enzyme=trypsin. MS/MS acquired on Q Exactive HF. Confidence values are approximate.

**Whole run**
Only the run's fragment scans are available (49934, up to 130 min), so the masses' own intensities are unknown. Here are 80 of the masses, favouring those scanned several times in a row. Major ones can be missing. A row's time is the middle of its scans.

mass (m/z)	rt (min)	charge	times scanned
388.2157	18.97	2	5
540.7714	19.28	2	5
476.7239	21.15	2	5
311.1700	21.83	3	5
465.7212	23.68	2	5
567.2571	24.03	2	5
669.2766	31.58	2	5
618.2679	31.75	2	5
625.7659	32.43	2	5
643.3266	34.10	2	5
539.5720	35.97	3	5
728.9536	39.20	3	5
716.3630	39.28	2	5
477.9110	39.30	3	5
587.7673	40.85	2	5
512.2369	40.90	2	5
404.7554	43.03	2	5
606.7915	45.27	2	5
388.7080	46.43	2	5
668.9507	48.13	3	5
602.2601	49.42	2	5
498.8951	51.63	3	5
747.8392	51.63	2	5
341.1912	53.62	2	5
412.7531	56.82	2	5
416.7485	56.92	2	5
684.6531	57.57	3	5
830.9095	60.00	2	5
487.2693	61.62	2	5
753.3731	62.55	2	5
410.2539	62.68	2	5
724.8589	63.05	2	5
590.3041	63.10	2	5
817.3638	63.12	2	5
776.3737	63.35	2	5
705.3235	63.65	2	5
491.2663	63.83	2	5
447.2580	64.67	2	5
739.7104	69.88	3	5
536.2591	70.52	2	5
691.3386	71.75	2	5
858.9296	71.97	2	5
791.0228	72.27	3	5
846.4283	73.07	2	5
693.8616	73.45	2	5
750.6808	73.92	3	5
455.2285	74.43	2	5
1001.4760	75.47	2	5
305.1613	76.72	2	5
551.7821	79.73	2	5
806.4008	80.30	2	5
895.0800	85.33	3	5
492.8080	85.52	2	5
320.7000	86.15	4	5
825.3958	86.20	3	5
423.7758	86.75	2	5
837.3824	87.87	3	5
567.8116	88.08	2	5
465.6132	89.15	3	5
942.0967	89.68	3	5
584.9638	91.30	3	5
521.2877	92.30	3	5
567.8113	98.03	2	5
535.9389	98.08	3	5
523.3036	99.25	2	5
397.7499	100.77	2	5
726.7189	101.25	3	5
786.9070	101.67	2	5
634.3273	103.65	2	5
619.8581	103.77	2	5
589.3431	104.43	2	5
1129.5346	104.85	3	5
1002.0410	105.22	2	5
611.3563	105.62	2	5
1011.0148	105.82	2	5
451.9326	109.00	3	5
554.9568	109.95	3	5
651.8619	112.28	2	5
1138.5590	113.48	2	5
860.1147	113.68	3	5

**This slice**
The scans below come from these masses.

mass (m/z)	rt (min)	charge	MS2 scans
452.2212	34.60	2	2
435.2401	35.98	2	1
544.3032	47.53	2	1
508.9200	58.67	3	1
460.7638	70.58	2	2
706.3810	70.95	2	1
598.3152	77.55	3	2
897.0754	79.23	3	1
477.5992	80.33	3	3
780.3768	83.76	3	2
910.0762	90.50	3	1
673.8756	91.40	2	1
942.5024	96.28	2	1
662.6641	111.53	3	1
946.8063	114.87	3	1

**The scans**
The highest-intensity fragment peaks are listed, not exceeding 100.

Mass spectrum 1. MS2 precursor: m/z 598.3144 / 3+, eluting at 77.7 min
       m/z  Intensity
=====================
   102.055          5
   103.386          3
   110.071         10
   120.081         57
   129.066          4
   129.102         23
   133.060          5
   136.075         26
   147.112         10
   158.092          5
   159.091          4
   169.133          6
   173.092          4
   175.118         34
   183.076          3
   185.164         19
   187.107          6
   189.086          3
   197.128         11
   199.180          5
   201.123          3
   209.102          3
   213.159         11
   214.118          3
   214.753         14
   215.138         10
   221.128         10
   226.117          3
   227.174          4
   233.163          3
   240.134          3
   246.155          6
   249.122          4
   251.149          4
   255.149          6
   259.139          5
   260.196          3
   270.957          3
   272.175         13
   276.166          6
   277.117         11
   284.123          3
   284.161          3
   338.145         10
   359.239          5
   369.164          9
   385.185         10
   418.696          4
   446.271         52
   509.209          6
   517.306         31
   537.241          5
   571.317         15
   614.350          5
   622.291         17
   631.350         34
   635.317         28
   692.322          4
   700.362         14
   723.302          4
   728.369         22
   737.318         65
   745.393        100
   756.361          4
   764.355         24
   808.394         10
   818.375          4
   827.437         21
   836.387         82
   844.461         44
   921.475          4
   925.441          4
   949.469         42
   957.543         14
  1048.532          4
Hits:
1. AEHGNIDVLVNNAGITR - almost certain
Marked peaks:
ion	m/z
immonium E	102.06
immonium H	110.07
internal AG	129.07
y1-NH3	158.09
a2	173.09
y1	175.12
b2-H2O	183.08
internal VL-CO	185.16
internal IT-H2O	197.13
internal VL	213.16
internal VN	214.12
internal IT	215.14
y2-NH3	259.14
y2	276.17
b3	338.15
b7++	369.16
b8++	418.70
y4	446.27
b5	509.21
y5	517.31
b6	622.29
y6	631.35
y7-NH3	728.37
b7	737.32
y7	745.39
a8	808.39
b8-H2O	818.38
y8-NH3	827.44
b8	836.39
y8	844.46
a9	921.48
b9	949.47
y9	957.54
b10	1048.53

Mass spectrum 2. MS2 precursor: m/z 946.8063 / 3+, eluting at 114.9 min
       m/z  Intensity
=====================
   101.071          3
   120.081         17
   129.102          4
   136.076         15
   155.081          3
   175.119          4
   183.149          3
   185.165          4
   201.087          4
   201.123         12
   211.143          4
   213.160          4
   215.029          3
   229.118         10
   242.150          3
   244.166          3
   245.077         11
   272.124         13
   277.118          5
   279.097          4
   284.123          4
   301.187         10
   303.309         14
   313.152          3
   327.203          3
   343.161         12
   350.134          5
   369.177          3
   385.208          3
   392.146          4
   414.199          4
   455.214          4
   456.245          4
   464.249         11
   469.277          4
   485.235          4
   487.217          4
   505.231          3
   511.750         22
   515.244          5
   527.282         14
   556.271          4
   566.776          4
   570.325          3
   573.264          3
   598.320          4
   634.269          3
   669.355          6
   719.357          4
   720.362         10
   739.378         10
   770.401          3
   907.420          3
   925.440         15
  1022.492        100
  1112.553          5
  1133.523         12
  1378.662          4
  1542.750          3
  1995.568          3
Hits:
1. AEAALAAALDSAGLAYDLQPGEGAFYGPK picked at isotope +1 - almost certain
Marked peaks:
ion	m/z
immonium Q	101.07
immonium F	120.08
y1-H2O	129.10
immonium Y	136.08
internal PG	155.08
b2	201.09
internal LD-CO	201.12
internal LD	229.12
internal LQ	242.15
y2	244.17
b3	272.12
internal YD	279.10
internal PGE	284.12
y3	301.19
internal AALA	327.20
b4	343.16
internal AYD	350.13
internal EAAL	385.21
b5	456.25
y4	464.25
y10++	511.75
b6	527.28
y11-H2O++	566.78
a7	570.33
b7	598.32
b8	669.36
y7	739.38
y9	925.44
y10	1022.49
b13	1112.55
y11-NH3	1133.52
y13	1378.66

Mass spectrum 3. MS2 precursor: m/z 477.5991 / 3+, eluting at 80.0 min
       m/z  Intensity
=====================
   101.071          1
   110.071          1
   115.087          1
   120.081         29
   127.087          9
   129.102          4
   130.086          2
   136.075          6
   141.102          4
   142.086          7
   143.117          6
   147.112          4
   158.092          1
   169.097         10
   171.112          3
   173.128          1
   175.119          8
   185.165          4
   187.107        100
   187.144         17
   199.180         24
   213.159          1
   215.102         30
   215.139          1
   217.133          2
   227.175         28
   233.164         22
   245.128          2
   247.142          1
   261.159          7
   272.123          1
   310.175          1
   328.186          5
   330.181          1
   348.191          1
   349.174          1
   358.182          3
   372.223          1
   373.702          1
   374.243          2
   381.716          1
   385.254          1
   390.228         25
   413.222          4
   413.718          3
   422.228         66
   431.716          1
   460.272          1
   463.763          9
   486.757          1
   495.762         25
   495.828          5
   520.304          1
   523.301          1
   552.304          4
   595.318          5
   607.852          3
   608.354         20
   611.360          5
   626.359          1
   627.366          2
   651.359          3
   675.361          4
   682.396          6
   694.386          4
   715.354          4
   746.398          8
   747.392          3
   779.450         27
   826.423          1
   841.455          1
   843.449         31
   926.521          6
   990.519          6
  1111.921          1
Hits:
1. DVILFPAM[Oxidation]RPQK - almost certain
Marked peaks:
ion	m/z
immonium Q	101.07
immonium F	120.08
y1-H2O	129.10
y1-NH3	130.09
internal PA-CO	141.10
y1	147.11
internal PA	169.10
internal VI-CO	185.17
a2	187.11
internal IL-CO	199.18
internal VI	213.16
b2	215.10
internal FP-CO	217.13
internal IL	227.18
internal LF-CO	233.16
internal FP	245.13
internal LF	261.16
b3-H2O	310.18
b3	328.19
y3	372.22
y6++	373.70
internal ILF	374.24
y7-CH4SO++	390.23
y7-NH3++	413.72
y7++	422.23
y8-CH4SO++	463.76
y8++	495.76
y9-CH4SO++	520.30
y9++	552.30
y5-CH4SO	611.36
y5	675.36
y6-CH4SO	682.40
y6	746.40
y7-CH4SO	779.45
y7-NH3	826.42
y7	843.45
y8-CH4SO	926.52
y8	990.52

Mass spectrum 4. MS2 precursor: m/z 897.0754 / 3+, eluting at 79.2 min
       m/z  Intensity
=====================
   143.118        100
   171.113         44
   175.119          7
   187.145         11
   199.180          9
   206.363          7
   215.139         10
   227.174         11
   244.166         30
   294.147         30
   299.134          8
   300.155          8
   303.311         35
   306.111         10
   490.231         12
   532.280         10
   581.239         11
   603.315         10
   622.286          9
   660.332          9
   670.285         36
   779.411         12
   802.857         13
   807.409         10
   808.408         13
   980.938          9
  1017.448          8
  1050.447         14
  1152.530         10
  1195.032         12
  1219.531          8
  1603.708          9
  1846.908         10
Hits:
1. GIESGGEVENLPAHTFPTDDGGVDM[Oxidation]K picked at isotope +1 - about even
Marked peaks:
ion	m/z
a2	143.12
b2	171.11
y2	294.15
b3	300.16
y4-H2O	490.23
y6	622.29
y10	1050.45
y23++	1195.03
y15	1603.71

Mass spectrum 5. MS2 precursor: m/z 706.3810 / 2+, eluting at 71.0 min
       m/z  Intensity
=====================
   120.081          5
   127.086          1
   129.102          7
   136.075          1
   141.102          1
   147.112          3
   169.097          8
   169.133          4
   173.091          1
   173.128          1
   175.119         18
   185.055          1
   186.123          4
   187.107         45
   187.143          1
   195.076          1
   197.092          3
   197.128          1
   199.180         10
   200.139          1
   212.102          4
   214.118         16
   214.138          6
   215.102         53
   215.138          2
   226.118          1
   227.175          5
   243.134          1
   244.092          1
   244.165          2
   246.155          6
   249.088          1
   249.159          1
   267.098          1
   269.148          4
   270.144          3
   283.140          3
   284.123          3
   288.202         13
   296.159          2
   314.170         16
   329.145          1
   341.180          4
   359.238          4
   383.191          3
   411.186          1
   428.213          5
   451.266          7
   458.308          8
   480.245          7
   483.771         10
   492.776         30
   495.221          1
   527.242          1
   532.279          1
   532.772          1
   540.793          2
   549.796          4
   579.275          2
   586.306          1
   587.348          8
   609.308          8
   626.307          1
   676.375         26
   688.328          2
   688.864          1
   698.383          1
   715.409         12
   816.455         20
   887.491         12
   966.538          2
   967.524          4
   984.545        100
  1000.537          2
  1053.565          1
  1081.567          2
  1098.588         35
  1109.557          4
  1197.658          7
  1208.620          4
Hits:
1. DVVNPATQEVLAR - almost certain
Marked peaks:
ion	m/z
internal PA-CO	141.10
internal PA	169.10
internal AT	173.09
y1	175.12
internal VN-CO	186.12
a2	187.11
b2-H2O	197.09
internal NP	212.10
internal VN	214.12
b2	215.10
y2	246.16
internal PAT	270.14
internal NPA	283.14
b3-H2O	296.16
b3	314.17
y3	359.24
b4-NH3	411.19
b4	428.21
y4	458.31
y9-H2O++	483.77
y9++	492.78
internal PATQE	527.24
y10-H2O++	540.79
y10++	549.80
b6-NH3	579.28
y5	587.35
y6-NH3	698.38
y6	715.41
y7	816.46
y8	887.49
y9-H2O	966.54
y9-NH3	967.52
y9	984.55
y10-NH3	1081.57
y10	1098.59
y11	1197.66

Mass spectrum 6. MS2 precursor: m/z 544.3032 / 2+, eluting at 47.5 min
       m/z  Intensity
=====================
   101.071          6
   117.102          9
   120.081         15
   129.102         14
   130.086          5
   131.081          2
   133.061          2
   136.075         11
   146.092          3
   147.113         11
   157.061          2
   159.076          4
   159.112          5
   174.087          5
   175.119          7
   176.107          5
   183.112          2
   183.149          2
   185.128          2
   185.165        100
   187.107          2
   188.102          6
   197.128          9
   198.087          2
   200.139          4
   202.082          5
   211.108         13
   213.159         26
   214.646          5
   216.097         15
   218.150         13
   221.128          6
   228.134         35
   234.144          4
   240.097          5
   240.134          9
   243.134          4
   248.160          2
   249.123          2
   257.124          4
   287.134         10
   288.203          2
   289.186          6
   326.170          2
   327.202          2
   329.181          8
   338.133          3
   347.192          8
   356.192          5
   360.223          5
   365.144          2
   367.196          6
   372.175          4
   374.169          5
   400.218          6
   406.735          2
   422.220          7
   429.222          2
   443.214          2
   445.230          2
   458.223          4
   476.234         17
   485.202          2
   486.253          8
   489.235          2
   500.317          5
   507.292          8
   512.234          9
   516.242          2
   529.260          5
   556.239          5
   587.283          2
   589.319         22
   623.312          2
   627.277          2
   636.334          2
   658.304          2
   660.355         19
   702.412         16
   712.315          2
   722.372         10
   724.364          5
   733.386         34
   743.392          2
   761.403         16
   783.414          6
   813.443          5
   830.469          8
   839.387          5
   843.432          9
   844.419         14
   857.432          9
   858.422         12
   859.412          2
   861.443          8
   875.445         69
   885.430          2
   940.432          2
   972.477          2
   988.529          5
Hits:
1. VINTAIEEAK - almost certain
Marked peaks:
ion	m/z
y1-H2O	129.10
y1-NH3	130.09
y1	147.11
internal AI	185.13
a2	185.17
internal NT-CO	188.10
internal NT-H2O	198.09
y2-H2O	200.14
b2	213.16
internal NT	216.10
y2	218.15
internal IN	228.13
internal IE	243.13
internal NTA	287.13
b3	327.20
y3-H2O	329.18
y3	347.19
internal IEE	372.18
internal INTA	400.22
y8-H2O++	429.22
internal AIEE	443.21
y4-H2O	458.22
y4	476.23
y9-NH3++	486.25
y5	589.32
y6	660.36
y7-H2O	743.39
y7	761.40
y8-H2O	857.43
y8-NH3	858.42
y8	875.45
y9	988.53

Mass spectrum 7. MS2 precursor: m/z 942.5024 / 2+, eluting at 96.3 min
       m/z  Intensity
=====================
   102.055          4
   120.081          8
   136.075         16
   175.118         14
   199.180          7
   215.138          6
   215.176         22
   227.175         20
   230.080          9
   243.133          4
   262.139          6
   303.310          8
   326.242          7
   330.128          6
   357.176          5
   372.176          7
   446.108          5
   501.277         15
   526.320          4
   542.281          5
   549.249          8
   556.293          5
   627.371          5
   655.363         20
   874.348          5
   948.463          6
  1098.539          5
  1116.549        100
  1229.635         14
Hits:
1. LLVAEEIPASALQSEEGK - highly likely
Marked peaks:
ion	m/z
immonium E	102.06
a2	199.18
internal EI-CO	215.14
b2	227.18
internal EI	243.13
b3	326.24
internal AEE	330.13
internal EEI	372.18
b5	526.32
y5	549.25
a6	627.37
b6	655.36
y9	948.46
y11-H2O	1098.54
y11	1116.55
y12	1229.64

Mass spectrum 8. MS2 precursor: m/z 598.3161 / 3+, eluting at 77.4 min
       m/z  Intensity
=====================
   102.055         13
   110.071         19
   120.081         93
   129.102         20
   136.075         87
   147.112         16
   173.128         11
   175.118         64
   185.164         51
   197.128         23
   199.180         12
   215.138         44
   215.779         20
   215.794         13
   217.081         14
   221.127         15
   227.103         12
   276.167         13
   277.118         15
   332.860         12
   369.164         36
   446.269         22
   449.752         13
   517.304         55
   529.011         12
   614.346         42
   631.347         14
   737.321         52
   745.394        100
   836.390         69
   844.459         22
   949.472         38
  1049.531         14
Same precursor as scan 1 and at about the same time. The peaks in common include scan 1's b9, y1, y2, y4, y5, y6, y7 and y8.
Hits:
1. AEHGNIDVLVNNAGITR - almost certain
Marked peaks:
ion	m/z
immonium E	102.06
immonium H	110.07
y1	175.12
internal IT-H2O	197.13
internal IT	215.14
y2	276.17
b7++	369.16
y4	446.27
y5	517.30
y6	631.35
b7	737.32
y7	745.39
b8	836.39
y8	844.46
b9	949.47

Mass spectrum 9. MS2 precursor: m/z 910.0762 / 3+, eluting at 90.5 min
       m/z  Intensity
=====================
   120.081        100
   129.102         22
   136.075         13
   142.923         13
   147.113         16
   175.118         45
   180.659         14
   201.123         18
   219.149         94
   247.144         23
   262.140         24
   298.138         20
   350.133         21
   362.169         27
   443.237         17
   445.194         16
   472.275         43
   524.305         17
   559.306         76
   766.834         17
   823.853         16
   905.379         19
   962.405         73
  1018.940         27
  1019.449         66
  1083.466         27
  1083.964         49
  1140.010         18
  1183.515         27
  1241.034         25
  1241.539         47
Hits:
1. VFDSLEINYDAC[Carbamidomethyl]PRDEEDSPIDK picked at isotope +1 - almost certain
Marked peaks:
ion	m/z
immonium F	120.08
y1-H2O	129.10
immonium Y	136.08
y1	147.11
internal SL	201.12
a2	219.15
b2	247.14
y2	262.14
internal FDS	350.13
b3	362.17
internal DSLE	445.19
y4	472.28
y5	559.31
y14++	823.85
y15++	905.38
y16++	962.41
y17++	1018.94
y17++ iso1	1019.45
y18++	1083.47
y18++ iso1	1083.96
y19++	1140.01
y20++	1183.52
y21++	1241.03
y21++ iso1	1241.54

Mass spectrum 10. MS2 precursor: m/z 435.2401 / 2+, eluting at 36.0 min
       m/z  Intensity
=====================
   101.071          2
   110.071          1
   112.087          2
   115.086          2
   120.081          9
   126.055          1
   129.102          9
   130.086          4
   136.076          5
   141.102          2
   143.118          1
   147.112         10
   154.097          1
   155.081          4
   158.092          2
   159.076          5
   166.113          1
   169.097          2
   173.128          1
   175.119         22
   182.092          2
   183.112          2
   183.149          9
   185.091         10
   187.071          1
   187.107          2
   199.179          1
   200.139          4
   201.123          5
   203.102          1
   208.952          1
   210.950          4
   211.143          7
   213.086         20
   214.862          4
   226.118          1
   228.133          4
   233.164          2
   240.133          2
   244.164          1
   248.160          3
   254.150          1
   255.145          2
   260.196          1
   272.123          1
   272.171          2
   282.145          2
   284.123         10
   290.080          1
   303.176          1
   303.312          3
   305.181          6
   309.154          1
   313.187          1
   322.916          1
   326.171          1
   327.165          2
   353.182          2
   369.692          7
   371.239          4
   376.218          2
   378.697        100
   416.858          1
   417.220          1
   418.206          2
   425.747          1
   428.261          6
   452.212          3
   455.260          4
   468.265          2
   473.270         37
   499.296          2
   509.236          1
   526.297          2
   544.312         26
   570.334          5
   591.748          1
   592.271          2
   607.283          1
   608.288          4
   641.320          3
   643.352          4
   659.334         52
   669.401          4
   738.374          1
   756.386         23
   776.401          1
Hits:
1. LPDAPAGTK - almost certain
Marked peaks:
ion	m/z
y1-H2O	129.10
y1-NH3	130.09
internal AP-CO	141.10
y1	147.11
internal GT	159.08
internal AP	169.10
a2	183.15
internal PD-CO	185.09
internal DA	187.07
b2	211.14
internal PD	213.09
internal PAG	226.12
y5-H2O++	228.13
internal APA	240.13
y2	248.16
internal PDA	284.12
y3	305.18
b3	326.17
internal PAGT	327.17
y8-H2O++	369.69
y4	376.22
y8++	378.70
internal PDAPA	452.21
y5-H2O	455.26
y5	473.27
internal PDAPAG	509.24
y6-H2O	526.30
y6	544.31
y7-H2O	641.32
y7	659.33
y8-H2O	738.37
y8	756.39

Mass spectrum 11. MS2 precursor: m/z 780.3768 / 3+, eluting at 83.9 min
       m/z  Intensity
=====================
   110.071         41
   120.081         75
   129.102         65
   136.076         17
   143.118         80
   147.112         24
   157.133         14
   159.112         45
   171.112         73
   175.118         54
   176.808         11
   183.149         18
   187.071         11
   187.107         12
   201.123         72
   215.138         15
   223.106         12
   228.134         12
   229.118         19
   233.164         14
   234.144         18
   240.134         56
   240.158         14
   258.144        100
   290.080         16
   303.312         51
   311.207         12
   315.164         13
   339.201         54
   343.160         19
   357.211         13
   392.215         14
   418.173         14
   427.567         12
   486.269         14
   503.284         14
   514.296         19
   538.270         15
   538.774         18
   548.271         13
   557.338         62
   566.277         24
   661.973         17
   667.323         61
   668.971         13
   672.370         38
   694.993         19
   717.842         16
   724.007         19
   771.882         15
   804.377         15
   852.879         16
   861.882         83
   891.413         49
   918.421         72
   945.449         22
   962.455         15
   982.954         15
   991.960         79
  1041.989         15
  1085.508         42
Hits:
1. GLSVFLC[Carbamidomethyl]EKDDLASHTSSASSK - almost certain
Marked peaks:
ion	m/z
immonium H	110.07
immonium F	120.08
y1-H2O	129.10
a2	143.12
y1	147.11
internal SV-CO	159.11
b2	171.11
internal SV	187.11
internal LS	201.12
internal DL	229.12
y2	234.14
b3-H2O	240.13
b3	258.14
internal C[Carbamidomethyl]E	290.08
b4-H2O	339.20
b4	357.21
y4	392.22
internal C[Carbamidomethyl]EK	418.17
b5-H2O	486.27
y11++	538.27
y11++ iso1	538.77
y6-H2O	548.27
y6	566.28
y7	667.32
y8	804.38
y16-H2O++	852.88
y16++	861.88
y9	891.41
y17++	918.42
y10	962.46
y18-H2O++	982.95
y18++	991.96

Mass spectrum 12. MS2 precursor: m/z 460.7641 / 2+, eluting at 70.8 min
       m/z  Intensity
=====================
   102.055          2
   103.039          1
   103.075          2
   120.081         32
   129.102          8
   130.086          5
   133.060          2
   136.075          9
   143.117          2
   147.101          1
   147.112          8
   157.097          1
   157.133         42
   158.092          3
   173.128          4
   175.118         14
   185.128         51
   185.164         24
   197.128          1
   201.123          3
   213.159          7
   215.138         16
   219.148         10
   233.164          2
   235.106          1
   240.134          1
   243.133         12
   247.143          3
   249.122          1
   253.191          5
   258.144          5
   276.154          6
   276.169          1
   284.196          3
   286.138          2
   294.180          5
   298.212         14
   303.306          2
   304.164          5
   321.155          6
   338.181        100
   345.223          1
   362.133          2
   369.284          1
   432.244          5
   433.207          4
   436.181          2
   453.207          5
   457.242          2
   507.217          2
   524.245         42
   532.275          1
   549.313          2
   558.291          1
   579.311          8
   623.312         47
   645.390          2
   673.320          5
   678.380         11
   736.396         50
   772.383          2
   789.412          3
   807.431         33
Hits:
1. LALVADYR - almost certain
Marked peaks:
ion	m/z
immonium Y	136.08
a2	157.13
y1-NH3	158.09
y1	175.12
b2	185.13
internal LV-CO	185.16
internal LV	213.16
internal ALV	284.20
internal VAD	286.14
b3	298.21
y2-NH3	321.16
y2	338.18
y3-NH3	436.18
y3	453.21
y4-NH3	507.22
y4	524.25
y5	623.31
y6	736.40
y7	807.43

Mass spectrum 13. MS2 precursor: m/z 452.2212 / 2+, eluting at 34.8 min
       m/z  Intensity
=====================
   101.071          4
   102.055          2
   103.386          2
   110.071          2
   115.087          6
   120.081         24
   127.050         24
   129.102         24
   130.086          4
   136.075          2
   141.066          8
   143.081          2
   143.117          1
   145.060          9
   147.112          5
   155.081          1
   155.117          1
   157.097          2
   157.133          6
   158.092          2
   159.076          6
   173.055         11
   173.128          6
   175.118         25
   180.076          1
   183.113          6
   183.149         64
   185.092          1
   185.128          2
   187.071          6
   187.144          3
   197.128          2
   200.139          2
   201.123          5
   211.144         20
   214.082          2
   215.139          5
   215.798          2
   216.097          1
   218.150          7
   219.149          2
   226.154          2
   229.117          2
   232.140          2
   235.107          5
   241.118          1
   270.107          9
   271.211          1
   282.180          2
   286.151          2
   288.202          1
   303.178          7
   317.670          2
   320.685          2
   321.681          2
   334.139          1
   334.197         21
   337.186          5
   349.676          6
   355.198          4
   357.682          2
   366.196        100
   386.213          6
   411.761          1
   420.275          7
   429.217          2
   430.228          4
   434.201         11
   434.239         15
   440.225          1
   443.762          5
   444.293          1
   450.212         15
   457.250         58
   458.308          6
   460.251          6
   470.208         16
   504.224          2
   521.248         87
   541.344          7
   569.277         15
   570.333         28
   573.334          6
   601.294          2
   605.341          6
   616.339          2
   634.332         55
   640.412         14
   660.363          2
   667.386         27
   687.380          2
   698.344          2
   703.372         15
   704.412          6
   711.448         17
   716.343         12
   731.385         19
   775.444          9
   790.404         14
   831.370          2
Hits:
1. GDPLAM[Oxidation]QR - almost certain
Marked peaks:
ion	m/z
immonium Q	101.07
a2	145.06
y1-NH3	158.09
b2	173.06
y1	175.12
b3	270.11
internal PLA	282.18
y2-NH3	286.15
y2	303.18
y5++	317.67
y6-CH4SO++	334.20
y6-NH3++	357.68
y6++	366.20
y3-CH4SO	386.21
internal PLAM[Oxidation]	429.22
y3	450.21
y4-CH4SO	457.25
y4-NH3	504.22
y4	521.25
y5-CH4SO	570.33
y5	634.33
y6-CH4SO	667.39
y6	731.39

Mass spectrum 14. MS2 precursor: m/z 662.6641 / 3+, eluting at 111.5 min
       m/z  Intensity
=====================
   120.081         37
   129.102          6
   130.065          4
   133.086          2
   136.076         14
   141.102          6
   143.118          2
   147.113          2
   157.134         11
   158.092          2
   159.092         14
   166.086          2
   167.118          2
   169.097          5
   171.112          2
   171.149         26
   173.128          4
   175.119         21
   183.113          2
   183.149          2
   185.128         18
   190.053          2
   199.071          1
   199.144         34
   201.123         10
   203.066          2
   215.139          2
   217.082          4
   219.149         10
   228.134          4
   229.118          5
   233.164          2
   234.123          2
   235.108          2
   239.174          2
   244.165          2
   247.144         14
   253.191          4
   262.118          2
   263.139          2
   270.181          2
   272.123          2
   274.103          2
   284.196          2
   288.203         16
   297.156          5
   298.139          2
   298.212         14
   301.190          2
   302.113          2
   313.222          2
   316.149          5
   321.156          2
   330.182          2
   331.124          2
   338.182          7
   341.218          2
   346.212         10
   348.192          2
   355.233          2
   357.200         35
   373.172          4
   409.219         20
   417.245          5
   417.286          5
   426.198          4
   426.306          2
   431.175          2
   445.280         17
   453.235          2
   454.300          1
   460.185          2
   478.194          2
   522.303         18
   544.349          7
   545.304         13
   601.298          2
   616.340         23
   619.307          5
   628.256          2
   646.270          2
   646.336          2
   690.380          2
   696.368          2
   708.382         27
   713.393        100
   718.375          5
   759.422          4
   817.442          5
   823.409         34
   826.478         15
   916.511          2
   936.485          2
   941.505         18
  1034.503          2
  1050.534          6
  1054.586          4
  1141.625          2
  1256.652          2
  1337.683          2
Hits:
1. LAVGLYDGM[Oxidation]NLDWLAYR - almost certain
Marked peaks:
ion	m/z
immonium Y	136.08
a2	157.13
y1-NH3	158.09
immonium W	159.09
b2-H2O	167.12
y1	175.12
b2	185.13
internal AVG	228.13
internal VGL	270.18
b3	284.20
a4	313.22
y2-NH3	321.16
y2	338.18
b4	341.22
internal LAY	348.19
y3	409.22
a5	426.31
b5	454.30
y4	522.30
y5	708.38
y6	823.41
y7	936.49
y8	1050.53

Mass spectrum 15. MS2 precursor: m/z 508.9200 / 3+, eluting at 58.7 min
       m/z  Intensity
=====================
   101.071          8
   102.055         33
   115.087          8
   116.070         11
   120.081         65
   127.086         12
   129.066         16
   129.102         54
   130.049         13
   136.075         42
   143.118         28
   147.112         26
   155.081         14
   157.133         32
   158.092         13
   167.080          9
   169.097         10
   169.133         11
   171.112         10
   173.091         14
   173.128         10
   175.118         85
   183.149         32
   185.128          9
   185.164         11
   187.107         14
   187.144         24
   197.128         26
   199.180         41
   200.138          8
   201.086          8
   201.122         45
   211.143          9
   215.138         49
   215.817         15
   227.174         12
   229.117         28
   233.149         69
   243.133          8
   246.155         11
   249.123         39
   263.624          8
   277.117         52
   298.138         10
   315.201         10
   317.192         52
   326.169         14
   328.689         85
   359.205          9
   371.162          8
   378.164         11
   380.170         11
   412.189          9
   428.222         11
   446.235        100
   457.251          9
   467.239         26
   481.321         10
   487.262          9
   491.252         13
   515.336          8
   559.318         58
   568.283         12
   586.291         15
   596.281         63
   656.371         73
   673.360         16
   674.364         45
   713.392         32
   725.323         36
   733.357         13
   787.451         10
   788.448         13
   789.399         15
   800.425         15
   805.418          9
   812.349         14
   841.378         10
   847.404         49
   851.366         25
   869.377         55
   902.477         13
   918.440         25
Hits:
1. RFYEESGPLEAAR - almost certain
Marked peaks:
ion	m/z
immonium E	102.06
immonium F	120.08
internal GP-CO	127.09
immonium Y	136.08
internal GP	155.08
y1-NH3	158.09
internal EA-CO	173.09
y1	175.12
internal PL-CO	183.15
internal EA	201.09
internal PL	211.14
internal LE-CO	215.14
internal LE	243.13
y2	246.16
y3	317.19
y6++	328.69
y4-H2O	428.22
y4	446.24
b3	467.24
y5	559.32
a4	568.28
b4	596.28
y6	656.37
y7	713.39
b5	725.32
y8	800.43
b6	812.35
a7	841.38
b7-H2O	851.37
b7	869.38

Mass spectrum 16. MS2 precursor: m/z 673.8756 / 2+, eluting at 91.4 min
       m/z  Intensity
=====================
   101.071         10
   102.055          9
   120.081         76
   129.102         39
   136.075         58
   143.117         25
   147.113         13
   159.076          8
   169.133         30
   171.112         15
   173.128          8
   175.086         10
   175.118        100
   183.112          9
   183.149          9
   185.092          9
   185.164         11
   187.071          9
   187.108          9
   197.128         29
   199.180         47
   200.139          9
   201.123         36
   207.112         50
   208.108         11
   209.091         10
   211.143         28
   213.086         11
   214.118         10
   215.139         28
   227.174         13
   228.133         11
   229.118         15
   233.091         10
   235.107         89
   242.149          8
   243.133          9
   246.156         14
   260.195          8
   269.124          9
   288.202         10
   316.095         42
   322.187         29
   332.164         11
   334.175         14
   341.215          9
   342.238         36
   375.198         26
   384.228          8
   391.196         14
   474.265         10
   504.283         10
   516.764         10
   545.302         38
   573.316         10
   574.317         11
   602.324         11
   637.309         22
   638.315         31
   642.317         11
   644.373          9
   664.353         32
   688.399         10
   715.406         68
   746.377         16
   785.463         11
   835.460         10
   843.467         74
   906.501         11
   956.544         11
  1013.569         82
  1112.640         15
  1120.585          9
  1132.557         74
Hits:
1. YAVGLQGLAVAER - almost certain
Marked peaks:
ion	m/z
immonium Q	101.07
immonium E	102.06
immonium Y	136.08
y1	175.12
a2	207.11
internal AVG	228.13
b2	235.11
internal GLA	242.15
b3	334.18
internal AVGL	341.22
y3	375.20
b4	391.20
y4	474.27
b5	504.28
y5	545.30
y7	715.41
y8	843.47
y9	956.54
y10	1013.57
y11	1112.64

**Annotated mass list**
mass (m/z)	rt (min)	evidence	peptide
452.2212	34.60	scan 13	GDPLAM[Oxidation]QR
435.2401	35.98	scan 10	LPDAPAGTK
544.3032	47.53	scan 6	VINTAIEEAK
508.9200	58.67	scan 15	RFYEESGPLEAAR
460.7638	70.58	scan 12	LALVADYR
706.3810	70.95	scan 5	DVVNPATQEVLAR
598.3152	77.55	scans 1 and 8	AEHGNIDVLVNNAGITR
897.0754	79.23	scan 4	GIESGGEVENLPAHTFPTDDGGVDM[Oxidation]K picked at isotope +1 (uncertain)
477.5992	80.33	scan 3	DVILFPAM[Oxidation]RPQK
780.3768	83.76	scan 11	GLSVFLC[Carbamidomethyl]EKDDLASHTSSASSK
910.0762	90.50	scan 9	VFDSLEINYDAC[Carbamidomethyl]PRDEEDSPIDK picked at isotope +1
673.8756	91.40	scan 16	YAVGLQGLAVAER
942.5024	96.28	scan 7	LLVAEEIPASALQSEEGK
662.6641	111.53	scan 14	LAVGLYDGM[Oxidation]NLDWLAYR
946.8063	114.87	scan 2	AEAALAAALDSAGLAYDLQPGEGAFYGPK picked at isotope +1